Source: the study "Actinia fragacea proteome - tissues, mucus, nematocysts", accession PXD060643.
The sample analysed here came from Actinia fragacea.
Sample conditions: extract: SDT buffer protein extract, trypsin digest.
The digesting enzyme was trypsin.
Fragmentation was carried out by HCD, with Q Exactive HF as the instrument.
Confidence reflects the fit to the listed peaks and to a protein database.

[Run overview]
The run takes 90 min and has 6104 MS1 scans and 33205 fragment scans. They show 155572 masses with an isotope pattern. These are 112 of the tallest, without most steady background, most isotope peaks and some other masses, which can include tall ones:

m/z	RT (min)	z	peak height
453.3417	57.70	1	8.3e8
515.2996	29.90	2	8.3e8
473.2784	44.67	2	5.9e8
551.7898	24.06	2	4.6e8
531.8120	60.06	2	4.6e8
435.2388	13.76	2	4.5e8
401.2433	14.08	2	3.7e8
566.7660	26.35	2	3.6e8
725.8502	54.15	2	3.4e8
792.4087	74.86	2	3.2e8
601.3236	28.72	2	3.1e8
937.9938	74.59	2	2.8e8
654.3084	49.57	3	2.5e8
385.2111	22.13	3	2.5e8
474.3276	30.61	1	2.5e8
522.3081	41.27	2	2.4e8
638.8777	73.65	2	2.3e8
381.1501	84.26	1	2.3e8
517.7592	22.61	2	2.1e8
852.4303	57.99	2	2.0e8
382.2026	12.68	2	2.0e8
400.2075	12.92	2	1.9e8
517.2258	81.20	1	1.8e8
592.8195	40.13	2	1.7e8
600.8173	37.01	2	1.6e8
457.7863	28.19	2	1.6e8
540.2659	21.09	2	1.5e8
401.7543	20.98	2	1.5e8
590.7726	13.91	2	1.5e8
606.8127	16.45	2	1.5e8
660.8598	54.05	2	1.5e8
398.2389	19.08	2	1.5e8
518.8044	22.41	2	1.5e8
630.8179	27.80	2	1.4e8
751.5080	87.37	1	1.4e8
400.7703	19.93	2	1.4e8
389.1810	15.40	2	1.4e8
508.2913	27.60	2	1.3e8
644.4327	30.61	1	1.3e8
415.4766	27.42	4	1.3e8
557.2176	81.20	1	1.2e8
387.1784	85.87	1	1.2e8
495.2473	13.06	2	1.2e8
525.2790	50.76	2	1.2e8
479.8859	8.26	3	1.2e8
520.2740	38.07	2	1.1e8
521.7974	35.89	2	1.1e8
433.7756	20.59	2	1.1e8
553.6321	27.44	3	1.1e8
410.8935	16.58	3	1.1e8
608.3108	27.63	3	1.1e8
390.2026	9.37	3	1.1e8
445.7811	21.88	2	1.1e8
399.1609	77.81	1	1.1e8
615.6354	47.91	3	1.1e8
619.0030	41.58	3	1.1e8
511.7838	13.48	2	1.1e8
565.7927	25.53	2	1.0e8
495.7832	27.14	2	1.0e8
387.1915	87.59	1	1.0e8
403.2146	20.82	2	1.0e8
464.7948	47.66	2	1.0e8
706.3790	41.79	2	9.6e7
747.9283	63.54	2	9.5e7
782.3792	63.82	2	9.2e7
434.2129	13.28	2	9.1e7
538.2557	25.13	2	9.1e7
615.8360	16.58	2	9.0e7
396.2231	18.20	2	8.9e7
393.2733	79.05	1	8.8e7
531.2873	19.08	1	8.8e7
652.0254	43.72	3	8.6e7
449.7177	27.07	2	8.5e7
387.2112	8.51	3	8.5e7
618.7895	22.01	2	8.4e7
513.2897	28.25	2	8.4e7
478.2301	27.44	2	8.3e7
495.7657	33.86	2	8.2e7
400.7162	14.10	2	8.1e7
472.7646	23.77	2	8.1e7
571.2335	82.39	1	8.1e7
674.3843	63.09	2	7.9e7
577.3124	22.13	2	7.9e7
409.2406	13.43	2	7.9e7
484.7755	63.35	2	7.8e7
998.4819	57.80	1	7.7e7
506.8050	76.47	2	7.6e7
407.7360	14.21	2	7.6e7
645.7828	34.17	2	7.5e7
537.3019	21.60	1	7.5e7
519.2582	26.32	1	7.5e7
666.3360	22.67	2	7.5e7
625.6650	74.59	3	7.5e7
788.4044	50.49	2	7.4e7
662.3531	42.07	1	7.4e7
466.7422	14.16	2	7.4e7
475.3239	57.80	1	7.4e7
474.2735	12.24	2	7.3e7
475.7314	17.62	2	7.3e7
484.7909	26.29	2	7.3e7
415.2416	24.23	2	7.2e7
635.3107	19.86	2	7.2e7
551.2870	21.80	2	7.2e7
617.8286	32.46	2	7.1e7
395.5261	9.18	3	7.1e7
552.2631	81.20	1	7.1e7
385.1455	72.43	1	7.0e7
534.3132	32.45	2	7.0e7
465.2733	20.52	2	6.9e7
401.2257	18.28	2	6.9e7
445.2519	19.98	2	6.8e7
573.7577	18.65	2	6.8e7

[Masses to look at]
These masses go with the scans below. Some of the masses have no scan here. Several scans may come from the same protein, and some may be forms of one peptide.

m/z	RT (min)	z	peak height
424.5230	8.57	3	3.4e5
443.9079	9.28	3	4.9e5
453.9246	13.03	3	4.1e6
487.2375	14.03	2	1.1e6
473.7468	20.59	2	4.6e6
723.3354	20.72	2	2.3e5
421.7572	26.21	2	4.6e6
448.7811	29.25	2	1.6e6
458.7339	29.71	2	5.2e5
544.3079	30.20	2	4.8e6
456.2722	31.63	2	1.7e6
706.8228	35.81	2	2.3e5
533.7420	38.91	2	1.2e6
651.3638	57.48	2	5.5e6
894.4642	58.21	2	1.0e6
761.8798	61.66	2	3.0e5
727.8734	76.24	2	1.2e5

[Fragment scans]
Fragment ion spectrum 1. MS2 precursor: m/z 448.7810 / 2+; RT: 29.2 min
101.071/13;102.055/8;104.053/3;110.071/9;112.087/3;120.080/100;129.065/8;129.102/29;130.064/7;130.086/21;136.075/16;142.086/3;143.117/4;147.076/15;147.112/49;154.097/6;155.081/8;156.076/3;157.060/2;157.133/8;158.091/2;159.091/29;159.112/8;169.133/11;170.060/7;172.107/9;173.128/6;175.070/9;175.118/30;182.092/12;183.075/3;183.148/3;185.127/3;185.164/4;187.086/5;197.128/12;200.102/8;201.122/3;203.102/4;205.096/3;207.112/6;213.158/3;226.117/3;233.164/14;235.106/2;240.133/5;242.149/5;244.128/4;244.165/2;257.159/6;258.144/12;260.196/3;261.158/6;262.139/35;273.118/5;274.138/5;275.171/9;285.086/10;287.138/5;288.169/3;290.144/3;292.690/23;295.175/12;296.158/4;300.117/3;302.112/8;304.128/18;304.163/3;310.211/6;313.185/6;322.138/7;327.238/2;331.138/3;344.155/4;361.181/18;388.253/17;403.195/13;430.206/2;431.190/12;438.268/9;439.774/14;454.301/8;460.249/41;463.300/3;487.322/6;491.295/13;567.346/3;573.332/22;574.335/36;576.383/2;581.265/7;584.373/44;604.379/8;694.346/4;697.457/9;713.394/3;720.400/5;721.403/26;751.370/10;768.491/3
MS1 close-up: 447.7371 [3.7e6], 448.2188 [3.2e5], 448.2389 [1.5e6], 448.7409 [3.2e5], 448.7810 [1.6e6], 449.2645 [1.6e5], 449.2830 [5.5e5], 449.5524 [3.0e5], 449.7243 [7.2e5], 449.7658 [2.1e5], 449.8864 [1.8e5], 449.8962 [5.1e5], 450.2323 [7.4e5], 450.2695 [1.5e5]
Candidates:
1) QALPVLQK: confident, 99%
Assignments: 101.071 is a1, 129.102 is y1-H2O, 130.086 is y1-NH3, 147.112 is y1, 172.107 is a2, 182.092 is b2-H2O, 183.075 is b2-NH3, 200.102 is b2, 244.165 is y4++, 257.159 is y2-H2O, 258.144 is y2-NH3, 275.171 is y2, 292.690 is y5++, 295.175 is b3-H2O, 296.158 is b3-NH3, 310.211 is int LPV, 313.185 is b3, 388.253 is y3, 438.268 is int PVLQ, 439.774 is prec-H2O++, 487.322 is y4, 491.295 is b5-H2O, 567.346 is y5-NH3, 584.373 is y5, 604.379 is b6-H2O, 697.457 is y6, 768.491 is y7

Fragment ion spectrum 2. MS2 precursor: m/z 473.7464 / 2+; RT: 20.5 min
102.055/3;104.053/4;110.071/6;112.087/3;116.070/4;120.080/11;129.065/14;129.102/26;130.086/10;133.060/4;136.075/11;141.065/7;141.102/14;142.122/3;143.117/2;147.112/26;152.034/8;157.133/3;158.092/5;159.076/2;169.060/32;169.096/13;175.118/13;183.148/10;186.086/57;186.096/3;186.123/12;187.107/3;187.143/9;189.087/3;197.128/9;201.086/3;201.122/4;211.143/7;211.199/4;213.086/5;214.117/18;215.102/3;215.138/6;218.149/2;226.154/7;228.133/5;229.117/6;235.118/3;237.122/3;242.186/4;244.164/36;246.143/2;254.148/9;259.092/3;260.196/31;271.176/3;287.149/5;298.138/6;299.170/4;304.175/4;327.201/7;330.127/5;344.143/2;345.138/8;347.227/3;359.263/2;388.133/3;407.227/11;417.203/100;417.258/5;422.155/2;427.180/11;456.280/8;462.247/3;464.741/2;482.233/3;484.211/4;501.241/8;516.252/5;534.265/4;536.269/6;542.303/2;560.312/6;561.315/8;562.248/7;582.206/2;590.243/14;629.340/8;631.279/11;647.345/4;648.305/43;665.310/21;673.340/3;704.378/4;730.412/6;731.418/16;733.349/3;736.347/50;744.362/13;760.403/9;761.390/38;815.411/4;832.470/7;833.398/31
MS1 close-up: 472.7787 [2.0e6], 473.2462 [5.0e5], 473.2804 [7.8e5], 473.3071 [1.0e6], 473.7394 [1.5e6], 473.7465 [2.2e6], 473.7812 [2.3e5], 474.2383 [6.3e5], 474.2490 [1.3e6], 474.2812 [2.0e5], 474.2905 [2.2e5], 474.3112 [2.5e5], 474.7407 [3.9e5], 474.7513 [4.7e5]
Candidates:
1) LPAEEYPK: confident, 99%
Assignments: 102.055 is Imm-E, 129.102 is y1-H2O, 130.086 is y1-NH3, 136.075 is Imm-Y, 147.112 is y1, 183.148 is a2, 211.143 is b2, 226.154 is y2-H2O, 244.164 is y2, 298.138 is int PAE, 330.127 is int AEE, 407.227 is y3, 417.203 is y7++, 422.155 is int EEY, 427.180 is int PAEE, 464.741 is prec-H2O++, 536.269 is y4, 590.243 is int PAEEY, 665.310 is y5, 736.347 is y6, 833.398 is y7

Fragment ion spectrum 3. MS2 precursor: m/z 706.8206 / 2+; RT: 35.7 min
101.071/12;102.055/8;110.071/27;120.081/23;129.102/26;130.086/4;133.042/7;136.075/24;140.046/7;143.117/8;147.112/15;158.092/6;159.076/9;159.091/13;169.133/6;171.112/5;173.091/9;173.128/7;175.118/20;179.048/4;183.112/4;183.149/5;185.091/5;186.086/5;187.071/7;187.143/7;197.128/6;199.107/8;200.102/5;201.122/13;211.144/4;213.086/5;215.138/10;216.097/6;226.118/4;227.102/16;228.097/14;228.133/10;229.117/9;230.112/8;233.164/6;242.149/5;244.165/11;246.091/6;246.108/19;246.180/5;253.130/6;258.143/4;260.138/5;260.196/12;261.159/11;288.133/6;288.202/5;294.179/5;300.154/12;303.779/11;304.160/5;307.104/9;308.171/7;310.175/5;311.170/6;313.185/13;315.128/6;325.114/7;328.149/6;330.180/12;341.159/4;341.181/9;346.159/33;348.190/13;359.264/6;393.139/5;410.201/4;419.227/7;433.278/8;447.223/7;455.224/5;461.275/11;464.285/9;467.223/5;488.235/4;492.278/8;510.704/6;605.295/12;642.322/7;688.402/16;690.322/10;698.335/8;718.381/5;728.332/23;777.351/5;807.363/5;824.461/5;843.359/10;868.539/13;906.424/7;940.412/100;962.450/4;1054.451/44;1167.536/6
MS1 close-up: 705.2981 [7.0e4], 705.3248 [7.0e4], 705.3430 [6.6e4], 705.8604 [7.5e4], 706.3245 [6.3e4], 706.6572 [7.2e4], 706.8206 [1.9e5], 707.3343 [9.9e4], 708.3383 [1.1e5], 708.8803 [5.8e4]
Candidates:
1) SGTINPDFNYER: confident, 99%
Assignments: 102.055 is Imm-E, 120.081 is Imm-F, 136.075 is Imm-Y, 158.092 is y1-NH3, 175.118 is y1, 228.097 is b3-H2O, 246.108 is b3, 304.160 is y2, 341.181 is b4-H2O, 455.224 is b5-H2O, 467.223 is y3, 728.332 is y5, 843.359 is y6, 940.412 is y7, 1054.451 is y8, 1167.536 is y9

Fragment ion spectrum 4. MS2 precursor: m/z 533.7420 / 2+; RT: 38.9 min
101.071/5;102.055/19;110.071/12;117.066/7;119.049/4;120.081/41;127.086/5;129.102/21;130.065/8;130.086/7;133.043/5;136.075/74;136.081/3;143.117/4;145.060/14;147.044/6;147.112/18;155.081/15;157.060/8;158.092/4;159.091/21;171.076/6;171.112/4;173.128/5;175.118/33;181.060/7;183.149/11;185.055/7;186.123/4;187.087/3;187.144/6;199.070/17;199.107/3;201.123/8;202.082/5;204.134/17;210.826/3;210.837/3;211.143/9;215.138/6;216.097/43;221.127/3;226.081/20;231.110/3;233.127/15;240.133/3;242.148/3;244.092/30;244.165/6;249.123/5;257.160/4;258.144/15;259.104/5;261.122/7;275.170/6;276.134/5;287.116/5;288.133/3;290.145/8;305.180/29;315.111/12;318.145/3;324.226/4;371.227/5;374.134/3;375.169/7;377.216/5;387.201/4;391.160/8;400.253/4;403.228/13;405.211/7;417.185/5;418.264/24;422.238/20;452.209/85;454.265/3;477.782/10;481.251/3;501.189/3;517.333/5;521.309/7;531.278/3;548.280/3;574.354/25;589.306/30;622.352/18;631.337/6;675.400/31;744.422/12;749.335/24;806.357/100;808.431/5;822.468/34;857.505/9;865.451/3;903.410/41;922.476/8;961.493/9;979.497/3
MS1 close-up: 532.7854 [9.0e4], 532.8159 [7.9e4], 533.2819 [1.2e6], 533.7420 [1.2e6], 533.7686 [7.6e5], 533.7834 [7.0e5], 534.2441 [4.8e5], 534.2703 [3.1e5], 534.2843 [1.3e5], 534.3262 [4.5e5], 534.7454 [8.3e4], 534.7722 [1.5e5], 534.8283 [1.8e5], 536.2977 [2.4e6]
Candidates:
1) YPGC[Carbamidomethyl]WLDR: confident, 98%
Assignments: 133.043 is Imm-C(cam), 136.075 is Imm-Y, 158.092 is y1-NH3, 159.091 is Imm-W, 175.118 is y1, 233.127 is a2, 261.122 is b2, 290.145 is y2, 315.111 is int PGC[Carbamidomethyl], 318.145 is b3, 375.169 is y5++, 403.228 is y3, 452.209 is y7++, 501.189 is int PGC[Carbamidomethyl]W, 589.306 is y4, 749.335 is y5, 806.357 is y6, 903.410 is y7

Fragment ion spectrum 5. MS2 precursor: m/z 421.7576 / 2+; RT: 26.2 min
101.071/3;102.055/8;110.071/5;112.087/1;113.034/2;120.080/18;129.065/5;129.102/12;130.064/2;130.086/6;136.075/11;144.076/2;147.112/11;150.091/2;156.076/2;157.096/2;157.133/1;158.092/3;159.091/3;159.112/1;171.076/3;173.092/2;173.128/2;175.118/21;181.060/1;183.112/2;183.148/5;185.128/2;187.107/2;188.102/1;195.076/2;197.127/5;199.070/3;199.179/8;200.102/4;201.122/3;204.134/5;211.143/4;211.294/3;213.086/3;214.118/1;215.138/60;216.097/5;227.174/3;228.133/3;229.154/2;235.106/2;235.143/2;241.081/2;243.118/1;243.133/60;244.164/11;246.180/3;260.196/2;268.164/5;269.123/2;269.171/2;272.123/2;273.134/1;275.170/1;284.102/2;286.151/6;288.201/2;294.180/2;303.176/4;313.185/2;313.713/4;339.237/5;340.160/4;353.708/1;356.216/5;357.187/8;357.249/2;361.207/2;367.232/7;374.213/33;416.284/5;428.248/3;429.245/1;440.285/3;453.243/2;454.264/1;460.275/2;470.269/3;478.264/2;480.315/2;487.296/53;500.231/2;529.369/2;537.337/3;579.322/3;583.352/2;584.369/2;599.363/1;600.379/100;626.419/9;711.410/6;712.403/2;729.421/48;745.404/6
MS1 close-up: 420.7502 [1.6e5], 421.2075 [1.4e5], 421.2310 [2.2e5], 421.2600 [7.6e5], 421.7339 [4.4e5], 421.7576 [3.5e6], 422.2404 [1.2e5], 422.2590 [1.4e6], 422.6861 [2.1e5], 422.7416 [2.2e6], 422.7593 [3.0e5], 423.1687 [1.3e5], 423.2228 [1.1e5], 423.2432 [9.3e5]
Candidates:
1) IEIIAQR: confident, 99%
Assignments: 101.071 is Imm-Q, 102.055 is Imm-E, 112.087 is Imm-R-NH3, 157.133 is int IA-CO, 158.092 is y1-NH3, 175.118 is y1, 185.128 is int IA, 199.179 is int II-CO, 200.102 is int AQ, 215.138 is a2, 227.174 is int II, 243.133 is b2, 286.151 is y2-NH3, 303.176 is y2, 313.185 is int IAQ, 356.216 is b3, 357.187 is y3-NH3, 374.213 is y3, 470.269 is y4-NH3, 487.296 is y4, 583.352 is y5-NH3, 600.379 is y5, 711.410 is y6-H2O, 729.421 is y6

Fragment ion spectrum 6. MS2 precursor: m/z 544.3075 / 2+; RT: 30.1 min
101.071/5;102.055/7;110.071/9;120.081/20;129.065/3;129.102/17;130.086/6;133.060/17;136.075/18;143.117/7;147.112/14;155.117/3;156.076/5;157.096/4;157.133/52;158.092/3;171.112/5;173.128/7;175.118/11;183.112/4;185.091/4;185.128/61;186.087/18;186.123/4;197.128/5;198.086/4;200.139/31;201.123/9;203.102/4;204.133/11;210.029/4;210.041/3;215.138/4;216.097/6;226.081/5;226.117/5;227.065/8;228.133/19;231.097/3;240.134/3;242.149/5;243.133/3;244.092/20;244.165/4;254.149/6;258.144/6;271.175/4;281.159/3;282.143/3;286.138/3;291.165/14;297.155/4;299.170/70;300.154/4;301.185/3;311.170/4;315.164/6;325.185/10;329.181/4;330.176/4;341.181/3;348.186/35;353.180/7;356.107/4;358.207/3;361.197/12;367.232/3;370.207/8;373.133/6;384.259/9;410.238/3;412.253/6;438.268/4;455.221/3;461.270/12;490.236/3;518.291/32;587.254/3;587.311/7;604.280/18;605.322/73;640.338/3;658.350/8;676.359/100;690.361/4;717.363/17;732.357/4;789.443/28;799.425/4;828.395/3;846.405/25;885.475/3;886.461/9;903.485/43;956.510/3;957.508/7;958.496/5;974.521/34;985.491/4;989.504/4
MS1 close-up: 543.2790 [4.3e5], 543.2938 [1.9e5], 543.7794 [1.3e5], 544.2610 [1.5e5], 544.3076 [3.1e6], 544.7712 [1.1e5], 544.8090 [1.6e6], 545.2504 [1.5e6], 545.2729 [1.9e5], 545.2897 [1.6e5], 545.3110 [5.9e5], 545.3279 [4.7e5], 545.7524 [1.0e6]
Candidates:
1) IANLASGLGSGK: confident, 99%
Assignments: 129.102 is y1-H2O, 130.086 is y1-NH3, 143.117 is int GL-CO, 147.112 is y1, 157.133 is a2, 158.092 is int AN-CO, 171.112 is int GL, 185.128 is b2, 186.087 is int AN, 186.123 is y2-H2O, 198.086 is int ASG-H2O, 200.139 is int NL-CO, 204.133 is y2, 216.097 is int ASG, 228.133 is int NL, 240.134 is int SGL-H2O, 258.144 is int SGL, 271.175 is a3, 281.159 is b3-H2O, 282.143 is b3-NH3, 291.165 is y3, 299.170 is b3, 315.164 is int SGLG, 329.181 is int LASG, 330.176 is y4-H2O, 348.186 is y4, 370.207 is int ANLA, 384.259 is a4, 412.253 is b4, 461.270 is y5, 518.291 is y6, 587.311 is y7-H2O, 605.322 is y7, 658.350 is y8-H2O, 676.359 is y8, 789.443 is y9, 885.475 is y10-H2O, 886.461 is y10-NH3, 903.485 is y10, 956.510 is y11-H2O, 974.521 is y11

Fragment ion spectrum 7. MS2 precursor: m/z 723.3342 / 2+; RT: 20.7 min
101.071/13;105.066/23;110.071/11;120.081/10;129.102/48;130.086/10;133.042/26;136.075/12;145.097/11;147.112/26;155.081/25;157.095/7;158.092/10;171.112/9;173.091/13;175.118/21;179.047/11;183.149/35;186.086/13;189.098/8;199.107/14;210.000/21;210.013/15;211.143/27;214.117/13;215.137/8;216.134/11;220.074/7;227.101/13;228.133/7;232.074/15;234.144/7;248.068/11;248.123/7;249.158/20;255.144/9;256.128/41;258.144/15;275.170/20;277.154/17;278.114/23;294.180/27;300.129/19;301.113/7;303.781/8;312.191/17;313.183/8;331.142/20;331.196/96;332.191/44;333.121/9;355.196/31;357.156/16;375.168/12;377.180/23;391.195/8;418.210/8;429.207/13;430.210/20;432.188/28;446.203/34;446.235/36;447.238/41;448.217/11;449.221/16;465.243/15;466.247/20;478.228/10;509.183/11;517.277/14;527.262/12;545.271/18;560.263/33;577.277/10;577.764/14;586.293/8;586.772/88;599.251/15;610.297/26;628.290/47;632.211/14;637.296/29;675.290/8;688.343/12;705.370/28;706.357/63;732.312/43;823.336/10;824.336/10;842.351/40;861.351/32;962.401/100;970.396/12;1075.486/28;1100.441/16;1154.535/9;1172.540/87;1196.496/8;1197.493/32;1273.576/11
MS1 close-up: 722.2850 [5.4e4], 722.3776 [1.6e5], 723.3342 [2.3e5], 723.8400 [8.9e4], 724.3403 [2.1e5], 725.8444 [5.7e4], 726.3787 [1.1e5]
Candidates:
1) ATTPLTEGDGGDPSK: fairly confident, 90%
Assignments: 129.102 is y1-H2O, 130.086 is y1-NH3, 145.097 is a2, 147.112 is y1, 155.081 is b2-H2O, 173.091 is b2, 216.134 is y2-H2O, 234.144 is y2, 256.128 is b3-H2O, 294.180 is int TPL-H2O, 312.191 is int TPL, 313.183 is y3-H2O, 331.196 is y3, 560.263 is y6, 577.764 is y12-H2O++, 586.772 is y12++, 628.290 is y13-H2O++, 637.296 is y13++, 675.290 is y7, 732.312 is y8, 861.351 is y9, 962.401 is y10, 1075.486 is y11, 1154.535 is y12-H2O, 1172.540 is y12, 1273.576 is y13

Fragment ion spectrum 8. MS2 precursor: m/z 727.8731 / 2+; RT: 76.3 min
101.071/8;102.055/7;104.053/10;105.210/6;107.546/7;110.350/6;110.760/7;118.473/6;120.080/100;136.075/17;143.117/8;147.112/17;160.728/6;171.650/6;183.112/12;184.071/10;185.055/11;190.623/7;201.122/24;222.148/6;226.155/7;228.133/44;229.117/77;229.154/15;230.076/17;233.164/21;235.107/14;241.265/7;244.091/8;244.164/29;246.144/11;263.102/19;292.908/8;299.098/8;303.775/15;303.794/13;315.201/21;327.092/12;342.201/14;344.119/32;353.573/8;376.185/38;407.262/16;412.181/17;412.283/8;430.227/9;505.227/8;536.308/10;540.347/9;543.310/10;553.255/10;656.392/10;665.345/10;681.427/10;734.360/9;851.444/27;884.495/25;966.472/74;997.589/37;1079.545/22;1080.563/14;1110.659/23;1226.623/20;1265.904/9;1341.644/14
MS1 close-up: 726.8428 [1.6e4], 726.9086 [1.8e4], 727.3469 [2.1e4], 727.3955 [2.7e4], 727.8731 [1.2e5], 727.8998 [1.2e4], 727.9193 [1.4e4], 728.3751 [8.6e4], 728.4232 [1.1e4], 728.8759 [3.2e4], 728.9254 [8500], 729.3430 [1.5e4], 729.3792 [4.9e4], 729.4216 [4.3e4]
Candidates:
1) IDFLDSVEEFIK: confident, 99%
Assignments: 102.055 is Imm-E, 120.080 is Imm-F, 147.112 is y1, 201.122 is a2, 229.117 is b2, 376.185 is b3, 407.262 is y3, 505.227 is int VEEF, 536.308 is y4, 665.345 is y5, 851.444 is y7, 966.472 is y8, 1079.545 is y9, 1226.623 is y10, 1341.644 is y11

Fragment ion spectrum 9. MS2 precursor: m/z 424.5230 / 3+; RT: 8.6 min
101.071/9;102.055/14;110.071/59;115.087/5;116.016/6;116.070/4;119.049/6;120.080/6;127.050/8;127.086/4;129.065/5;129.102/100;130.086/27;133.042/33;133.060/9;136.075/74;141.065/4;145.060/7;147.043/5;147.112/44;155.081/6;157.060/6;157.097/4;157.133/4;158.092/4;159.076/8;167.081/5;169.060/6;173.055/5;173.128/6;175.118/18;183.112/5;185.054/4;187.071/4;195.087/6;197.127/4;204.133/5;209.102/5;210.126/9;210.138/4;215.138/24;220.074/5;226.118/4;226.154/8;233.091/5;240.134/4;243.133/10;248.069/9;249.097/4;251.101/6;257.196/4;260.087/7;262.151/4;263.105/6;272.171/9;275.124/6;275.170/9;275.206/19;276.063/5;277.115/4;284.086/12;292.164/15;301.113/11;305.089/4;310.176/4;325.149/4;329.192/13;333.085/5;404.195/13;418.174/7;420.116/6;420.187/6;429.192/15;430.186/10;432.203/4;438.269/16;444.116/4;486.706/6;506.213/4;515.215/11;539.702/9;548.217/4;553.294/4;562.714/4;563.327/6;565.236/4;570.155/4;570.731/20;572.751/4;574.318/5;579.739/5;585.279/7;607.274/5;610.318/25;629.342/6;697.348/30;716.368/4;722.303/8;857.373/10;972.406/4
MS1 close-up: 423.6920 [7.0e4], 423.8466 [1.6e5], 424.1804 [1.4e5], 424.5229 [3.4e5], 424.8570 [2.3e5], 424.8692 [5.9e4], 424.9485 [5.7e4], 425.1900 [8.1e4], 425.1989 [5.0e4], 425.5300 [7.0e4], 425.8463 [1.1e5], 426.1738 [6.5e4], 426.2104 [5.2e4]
Candidates:
1) IEGDC[Carbamidomethyl]SGDYKK: confident, 99%
Assignments: 102.055 is Imm-E, 129.102 is y1-H2O, 130.086 is y1-NH3, 133.042 is Imm-C(cam), 136.075 is Imm-Y, 147.112 is y1, 215.138 is a2, 243.133 is b2, 257.196 is y2-H2O, 260.087 is int SGD, 275.206 is y2, 305.089 is int C[Carbamidomethyl]SG, 333.085 is int GDC[Carbamidomethyl], 420.116 is int GDC[Carbamidomethyl]S, 420.187 is y7-H2O++, 429.192 is y7++, 438.269 is y3, 486.706 is y8++, 506.213 is y9-H2O++, 515.215 is y9++, 553.294 is y4, 570.731 is y10-H2O++, 579.739 is y10++, 610.318 is y5, 697.348 is y6, 857.373 is y7, 972.406 is y8

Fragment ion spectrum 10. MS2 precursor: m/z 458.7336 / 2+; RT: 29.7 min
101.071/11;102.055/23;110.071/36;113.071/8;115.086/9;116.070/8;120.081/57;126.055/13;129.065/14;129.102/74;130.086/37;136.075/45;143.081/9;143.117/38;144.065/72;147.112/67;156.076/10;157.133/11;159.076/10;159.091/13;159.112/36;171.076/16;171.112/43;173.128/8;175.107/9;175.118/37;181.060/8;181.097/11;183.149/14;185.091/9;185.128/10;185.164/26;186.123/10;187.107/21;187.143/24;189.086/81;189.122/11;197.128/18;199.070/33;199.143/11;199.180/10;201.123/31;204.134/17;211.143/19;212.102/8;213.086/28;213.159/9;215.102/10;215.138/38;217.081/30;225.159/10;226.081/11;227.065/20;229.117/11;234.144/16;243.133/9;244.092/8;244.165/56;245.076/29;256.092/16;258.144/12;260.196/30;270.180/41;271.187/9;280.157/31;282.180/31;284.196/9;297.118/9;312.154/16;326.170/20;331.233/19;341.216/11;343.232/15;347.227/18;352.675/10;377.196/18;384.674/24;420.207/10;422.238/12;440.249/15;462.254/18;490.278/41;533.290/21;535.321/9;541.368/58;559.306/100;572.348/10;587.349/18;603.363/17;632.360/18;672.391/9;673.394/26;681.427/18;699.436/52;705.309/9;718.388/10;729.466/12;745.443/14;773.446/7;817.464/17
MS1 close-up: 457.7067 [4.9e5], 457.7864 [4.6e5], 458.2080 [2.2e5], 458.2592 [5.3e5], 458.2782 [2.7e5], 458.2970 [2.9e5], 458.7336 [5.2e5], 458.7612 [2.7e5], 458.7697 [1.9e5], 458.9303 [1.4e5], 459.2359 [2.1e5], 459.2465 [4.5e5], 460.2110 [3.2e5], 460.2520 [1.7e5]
Candidates:
1) EDIPDLSK: confident, 99%
Assignments: 102.055 is a1, 129.102 is y1-H2O, 130.086 is y1-NH3, 147.112 is y1, 217.081 is a2, 227.065 is b2-H2O, 234.144 is y2, 245.076 is b2, 280.157 is y5++, 347.227 is y3, 462.254 is y4, 559.306 is y5, 672.391 is y6

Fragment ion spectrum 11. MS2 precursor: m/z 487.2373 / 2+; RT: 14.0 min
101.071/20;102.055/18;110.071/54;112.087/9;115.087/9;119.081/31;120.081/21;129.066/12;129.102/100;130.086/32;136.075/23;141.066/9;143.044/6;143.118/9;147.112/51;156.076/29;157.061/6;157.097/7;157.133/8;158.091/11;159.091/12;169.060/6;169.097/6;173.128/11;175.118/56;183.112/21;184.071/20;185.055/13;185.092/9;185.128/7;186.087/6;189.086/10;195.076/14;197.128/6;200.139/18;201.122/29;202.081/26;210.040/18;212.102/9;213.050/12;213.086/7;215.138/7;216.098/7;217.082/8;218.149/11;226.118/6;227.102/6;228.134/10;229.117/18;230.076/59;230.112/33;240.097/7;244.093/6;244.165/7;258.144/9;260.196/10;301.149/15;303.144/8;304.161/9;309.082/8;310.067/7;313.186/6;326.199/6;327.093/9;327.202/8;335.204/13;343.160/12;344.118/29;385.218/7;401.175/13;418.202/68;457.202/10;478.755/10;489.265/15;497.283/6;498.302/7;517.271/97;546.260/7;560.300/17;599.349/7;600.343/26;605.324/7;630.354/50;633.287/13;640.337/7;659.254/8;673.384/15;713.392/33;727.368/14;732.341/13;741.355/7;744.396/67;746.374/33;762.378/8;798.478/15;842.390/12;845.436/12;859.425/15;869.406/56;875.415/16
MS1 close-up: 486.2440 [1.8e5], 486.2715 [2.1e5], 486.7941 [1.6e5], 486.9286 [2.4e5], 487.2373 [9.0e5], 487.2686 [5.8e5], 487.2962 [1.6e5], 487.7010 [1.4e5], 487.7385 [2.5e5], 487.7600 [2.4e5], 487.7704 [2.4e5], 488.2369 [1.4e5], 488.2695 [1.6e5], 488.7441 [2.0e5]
Candidates:
1) NDNLVNER: confident, 99%
Assignments: 102.055 is Imm-E, 112.087 is Imm-R-NH3, 158.091 is y1-NH3, 175.118 is y1, 202.081 is a2, 213.050 is b2-NH3, 230.076 is b2, 304.161 is y2, 327.093 is b3-NH3, 327.202 is int NLV, 343.160 is int DNL, 344.118 is b3, 401.175 is y3-NH3, 418.202 is y3, 457.202 is b4, 517.271 is y4, 630.354 is y5, 727.368 is y6-NH3, 744.396 is y6, 842.390 is y7-NH3, 859.425 is y7

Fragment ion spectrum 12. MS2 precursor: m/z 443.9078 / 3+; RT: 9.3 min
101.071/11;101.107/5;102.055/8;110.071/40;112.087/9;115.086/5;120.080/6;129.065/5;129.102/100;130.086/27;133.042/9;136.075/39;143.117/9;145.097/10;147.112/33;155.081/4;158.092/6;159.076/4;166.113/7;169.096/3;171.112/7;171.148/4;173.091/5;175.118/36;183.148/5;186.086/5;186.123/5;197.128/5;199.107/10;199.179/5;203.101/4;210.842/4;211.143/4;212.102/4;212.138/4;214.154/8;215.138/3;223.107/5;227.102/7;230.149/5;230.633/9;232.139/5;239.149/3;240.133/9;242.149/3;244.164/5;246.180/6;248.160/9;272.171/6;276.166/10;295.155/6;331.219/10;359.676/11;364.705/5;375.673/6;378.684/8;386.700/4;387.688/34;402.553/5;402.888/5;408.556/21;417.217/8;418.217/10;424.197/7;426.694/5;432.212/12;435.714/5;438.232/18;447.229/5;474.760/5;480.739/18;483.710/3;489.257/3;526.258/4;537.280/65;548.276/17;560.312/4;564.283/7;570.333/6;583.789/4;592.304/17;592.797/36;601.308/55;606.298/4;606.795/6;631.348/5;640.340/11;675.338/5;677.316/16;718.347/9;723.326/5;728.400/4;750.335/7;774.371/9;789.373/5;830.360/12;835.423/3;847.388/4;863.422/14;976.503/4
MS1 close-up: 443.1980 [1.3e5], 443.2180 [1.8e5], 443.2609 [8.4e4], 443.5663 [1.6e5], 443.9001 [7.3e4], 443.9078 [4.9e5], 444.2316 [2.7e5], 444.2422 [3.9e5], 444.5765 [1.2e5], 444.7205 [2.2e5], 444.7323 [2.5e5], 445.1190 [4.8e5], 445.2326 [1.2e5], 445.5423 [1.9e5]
Candidates:
1) KQLIEEEERR: confident, 99%
Assignments: 101.071 is Imm-Q, 101.107 is a1, 102.055 is Imm-E, 112.087 is Imm-R-NH3, 120.080 is b2-H2O++, 158.092 is y1-NH3, 166.113 is y2++, 175.118 is y1, 230.633 is y3++, 239.149 is b2-H2O, 240.133 is b2-NH3, 295.155 is y4++, 331.219 is y2, 359.676 is y5++, 424.197 is y6++, 438.232 is prec-NH3+++, 480.739 is y7++, 537.280 is y8++, 592.304 is y9-H2O++, 592.797 is y9-NH3++, 601.308 is y9++, 718.347 is y5, 830.360 is y6-NH3, 847.388 is y6

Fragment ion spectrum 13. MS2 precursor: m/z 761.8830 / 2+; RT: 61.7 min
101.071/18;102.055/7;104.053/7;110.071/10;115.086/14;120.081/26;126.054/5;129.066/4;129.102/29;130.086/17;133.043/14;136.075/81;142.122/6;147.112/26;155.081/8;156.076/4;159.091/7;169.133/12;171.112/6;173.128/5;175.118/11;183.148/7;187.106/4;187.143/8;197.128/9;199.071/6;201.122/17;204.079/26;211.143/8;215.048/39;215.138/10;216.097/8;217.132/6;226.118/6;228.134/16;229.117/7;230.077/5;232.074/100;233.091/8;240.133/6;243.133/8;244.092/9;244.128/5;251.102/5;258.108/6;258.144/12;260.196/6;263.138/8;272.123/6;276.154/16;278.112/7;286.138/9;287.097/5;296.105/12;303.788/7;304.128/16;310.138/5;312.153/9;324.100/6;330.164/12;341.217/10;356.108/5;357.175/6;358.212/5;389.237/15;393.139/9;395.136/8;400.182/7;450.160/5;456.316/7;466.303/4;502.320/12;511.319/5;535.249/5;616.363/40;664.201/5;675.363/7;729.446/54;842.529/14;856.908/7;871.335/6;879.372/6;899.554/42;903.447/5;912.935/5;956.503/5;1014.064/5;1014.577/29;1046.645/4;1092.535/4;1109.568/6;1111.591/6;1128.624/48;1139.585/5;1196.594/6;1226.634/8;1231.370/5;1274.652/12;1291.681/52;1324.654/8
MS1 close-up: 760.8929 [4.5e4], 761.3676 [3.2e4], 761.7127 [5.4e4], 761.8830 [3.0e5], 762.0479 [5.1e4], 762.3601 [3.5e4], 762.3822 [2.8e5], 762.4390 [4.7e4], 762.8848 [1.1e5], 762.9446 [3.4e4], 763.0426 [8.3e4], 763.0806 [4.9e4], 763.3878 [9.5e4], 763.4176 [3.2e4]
Candidates:
1) AC[Carbamidomethyl]YNDGIINLLEK: confident, 99%
Assignments: 102.055 is Imm-E, 129.102 is y1-H2O, 130.086 is y1-NH3, 133.043 is Imm-C(cam), 136.075 is Imm-Y, 147.112 is y1, 171.112 is int GI, 204.079 is a2, 215.138 is int LE-CO, 228.134 is int IN, 230.077 is int ND, 232.074 is b2, 243.133 is int LE, 258.144 is y2-H2O, 276.154 is y2, 278.112 is int YN, 286.138 is int DGI, 287.097 is int NDG, 296.105 is int C[Carbamidomethyl]Y-CO, 324.100 is int C[Carbamidomethyl]Y, 341.217 is int IIN, 389.237 is y3, 393.139 is int YND, 395.136 is b3, 400.182 is int NDGI, 450.160 is int YNDG, 502.320 is y4, 616.363 is y5, 664.201 is b6-NH3, 729.446 is y6, 842.529 is y7, 899.554 is y8, 1014.577 is y9, 1111.591 is y10-NH3, 1128.624 is y10, 1274.652 is y11-NH3, 1291.681 is y11

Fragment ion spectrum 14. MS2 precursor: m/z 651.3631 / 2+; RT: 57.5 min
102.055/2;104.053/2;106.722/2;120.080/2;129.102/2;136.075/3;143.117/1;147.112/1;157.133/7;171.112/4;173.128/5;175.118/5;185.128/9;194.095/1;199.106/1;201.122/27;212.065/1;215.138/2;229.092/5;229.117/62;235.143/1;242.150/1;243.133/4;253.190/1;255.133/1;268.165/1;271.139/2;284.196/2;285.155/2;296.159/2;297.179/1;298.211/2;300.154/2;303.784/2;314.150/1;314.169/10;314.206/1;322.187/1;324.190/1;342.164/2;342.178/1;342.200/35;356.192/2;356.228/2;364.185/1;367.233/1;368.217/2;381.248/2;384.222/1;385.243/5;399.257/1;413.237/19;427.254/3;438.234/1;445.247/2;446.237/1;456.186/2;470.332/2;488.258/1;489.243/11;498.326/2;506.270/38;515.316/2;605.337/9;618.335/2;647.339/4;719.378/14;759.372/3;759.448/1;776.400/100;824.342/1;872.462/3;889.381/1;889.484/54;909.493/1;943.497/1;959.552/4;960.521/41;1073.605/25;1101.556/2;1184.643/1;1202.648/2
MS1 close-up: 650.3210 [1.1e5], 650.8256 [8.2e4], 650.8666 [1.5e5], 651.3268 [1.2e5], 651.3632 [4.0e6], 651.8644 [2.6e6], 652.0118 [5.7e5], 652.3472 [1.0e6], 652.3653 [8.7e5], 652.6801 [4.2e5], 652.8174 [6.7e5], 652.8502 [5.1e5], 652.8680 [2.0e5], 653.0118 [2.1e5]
Candidates:
1) VELAIGNVPSFR: confident, 99%
Assignments: 102.055 is Imm-E, 120.080 is Imm-F, 143.117 is int IG-CO, 157.133 is int LA-CO, 171.112 is int IG, 175.118 is y1, 185.128 is int LA, 201.122 is a2, 215.138 is int EL-CO, 229.117 is b2, 242.150 is int AIG, 243.133 is int EL, 271.139 is int GNV, 285.155 is int IGN, 296.159 is int ELA-H2O, 298.211 is int LAI, 314.169 is int ELA, 314.206 is a3, 322.187 is y2, 324.190 is b3-H2O, 342.200 is b3, 356.192 is int AIGN, 384.222 is int IGNV, 385.243 is a4, 413.237 is b4, 427.254 is int ELAI, 445.247 is y8++, 488.258 is y4-H2O, 489.243 is y4-NH3, 506.270 is y4, 605.337 is y5, 719.378 is y6, 759.372 is y7-NH3, 776.400 is y7, 872.462 is y8-NH3, 889.484 is y8, 943.497 is y9-NH3, 960.521 is y9, 1073.605 is y10, 1184.643 is y11-H2O, 1202.648 is y11

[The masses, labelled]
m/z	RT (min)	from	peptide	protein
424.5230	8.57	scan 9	IEGDC[Carbamidomethyl]SGDYKK	Annexin (A0A6P8JAL5)
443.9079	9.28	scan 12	KQLIEEEERR	Phosphatidylinositol-binding clathrin assembly protein LAP-like (A0A6P8HNZ9)
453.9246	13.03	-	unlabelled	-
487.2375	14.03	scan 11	NDNLVNER	Sodium/potassium-transporting ATPase subunit alpha (A0A6P8IAD9)
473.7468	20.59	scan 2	LPAEEYPK	Sodium/potassium-transporting ATPase subunit alpha (A0A6P8IAD9)
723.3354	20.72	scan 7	ATTPLTEGDGGDPSK	Sodium/potassium-transporting ATPase subunit alpha (A0A6P8IAD9)
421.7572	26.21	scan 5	IEIIAQR	Annexin (A0A6P8JAL5)
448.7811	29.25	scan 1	QALPVLQK	Phosphatidylinositol-binding clathrin assembly protein LAP-like (A0A6P8HNZ9)
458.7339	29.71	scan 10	EDIPDLSK	Phosphatidylinositol-binding clathrin assembly protein LAP-like (A0A6P8HNZ9)
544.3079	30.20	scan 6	IANLASGLGSGK	Sodium/potassium-transporting ATPase subunit alpha (A0A6P8IAD9)
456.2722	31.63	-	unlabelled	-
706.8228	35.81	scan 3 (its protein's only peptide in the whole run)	SGTINPDFNYER	Kinesin-like protein 6 (A0A6P8H8L1) (rests on one peptide)
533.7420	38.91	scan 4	YPGC[Carbamidomethyl]WLDR	Sodium/potassium-transporting ATPase subunit alpha (A0A6P8IAD9)
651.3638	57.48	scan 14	VELAIGNVPSFR	Sodium/potassium-transporting ATPase subunit alpha (A0A6P8IAD9)
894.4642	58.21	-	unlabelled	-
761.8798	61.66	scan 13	AC[Carbamidomethyl]YNDGIINLLEK	Phosphatidylinositol-binding clathrin assembly protein LAP-like (A0A6P8HNZ9)
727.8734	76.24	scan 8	IDFLDSVEEFIK	G protein-coupled receptor kinase (A0A6P8H432)

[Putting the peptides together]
- Scans 1, 10, 12 and 13: 4 peptides of Phosphatidylinositol-binding clathrin assembly protein LAP-like (LOC116291322, A0A6P8HNZ9, Actinia tenebrosa). These scans cover residues 164-171, 207-219, 260-267 and 332-341 of its 642 residues.
- Scans 2, 4, 6, 7, 11 and 14: 6 peptides of Sodium/potassium-transporting ATPase subunit alpha (LOC116297980, A0A6P8IAD9, Actinia tenebrosa). These scans cover residues 34-48, 311-322, 501-512, 614-621, 896-903 and 1067-1074 of its 1078 residues.
- Scans 5 and 9: 2 peptides of Annexin (LOC116308481, A0A6P8JAL5, Actinia tenebrosa). These scans cover residues 251-257 and 512-522 of its 531 residues.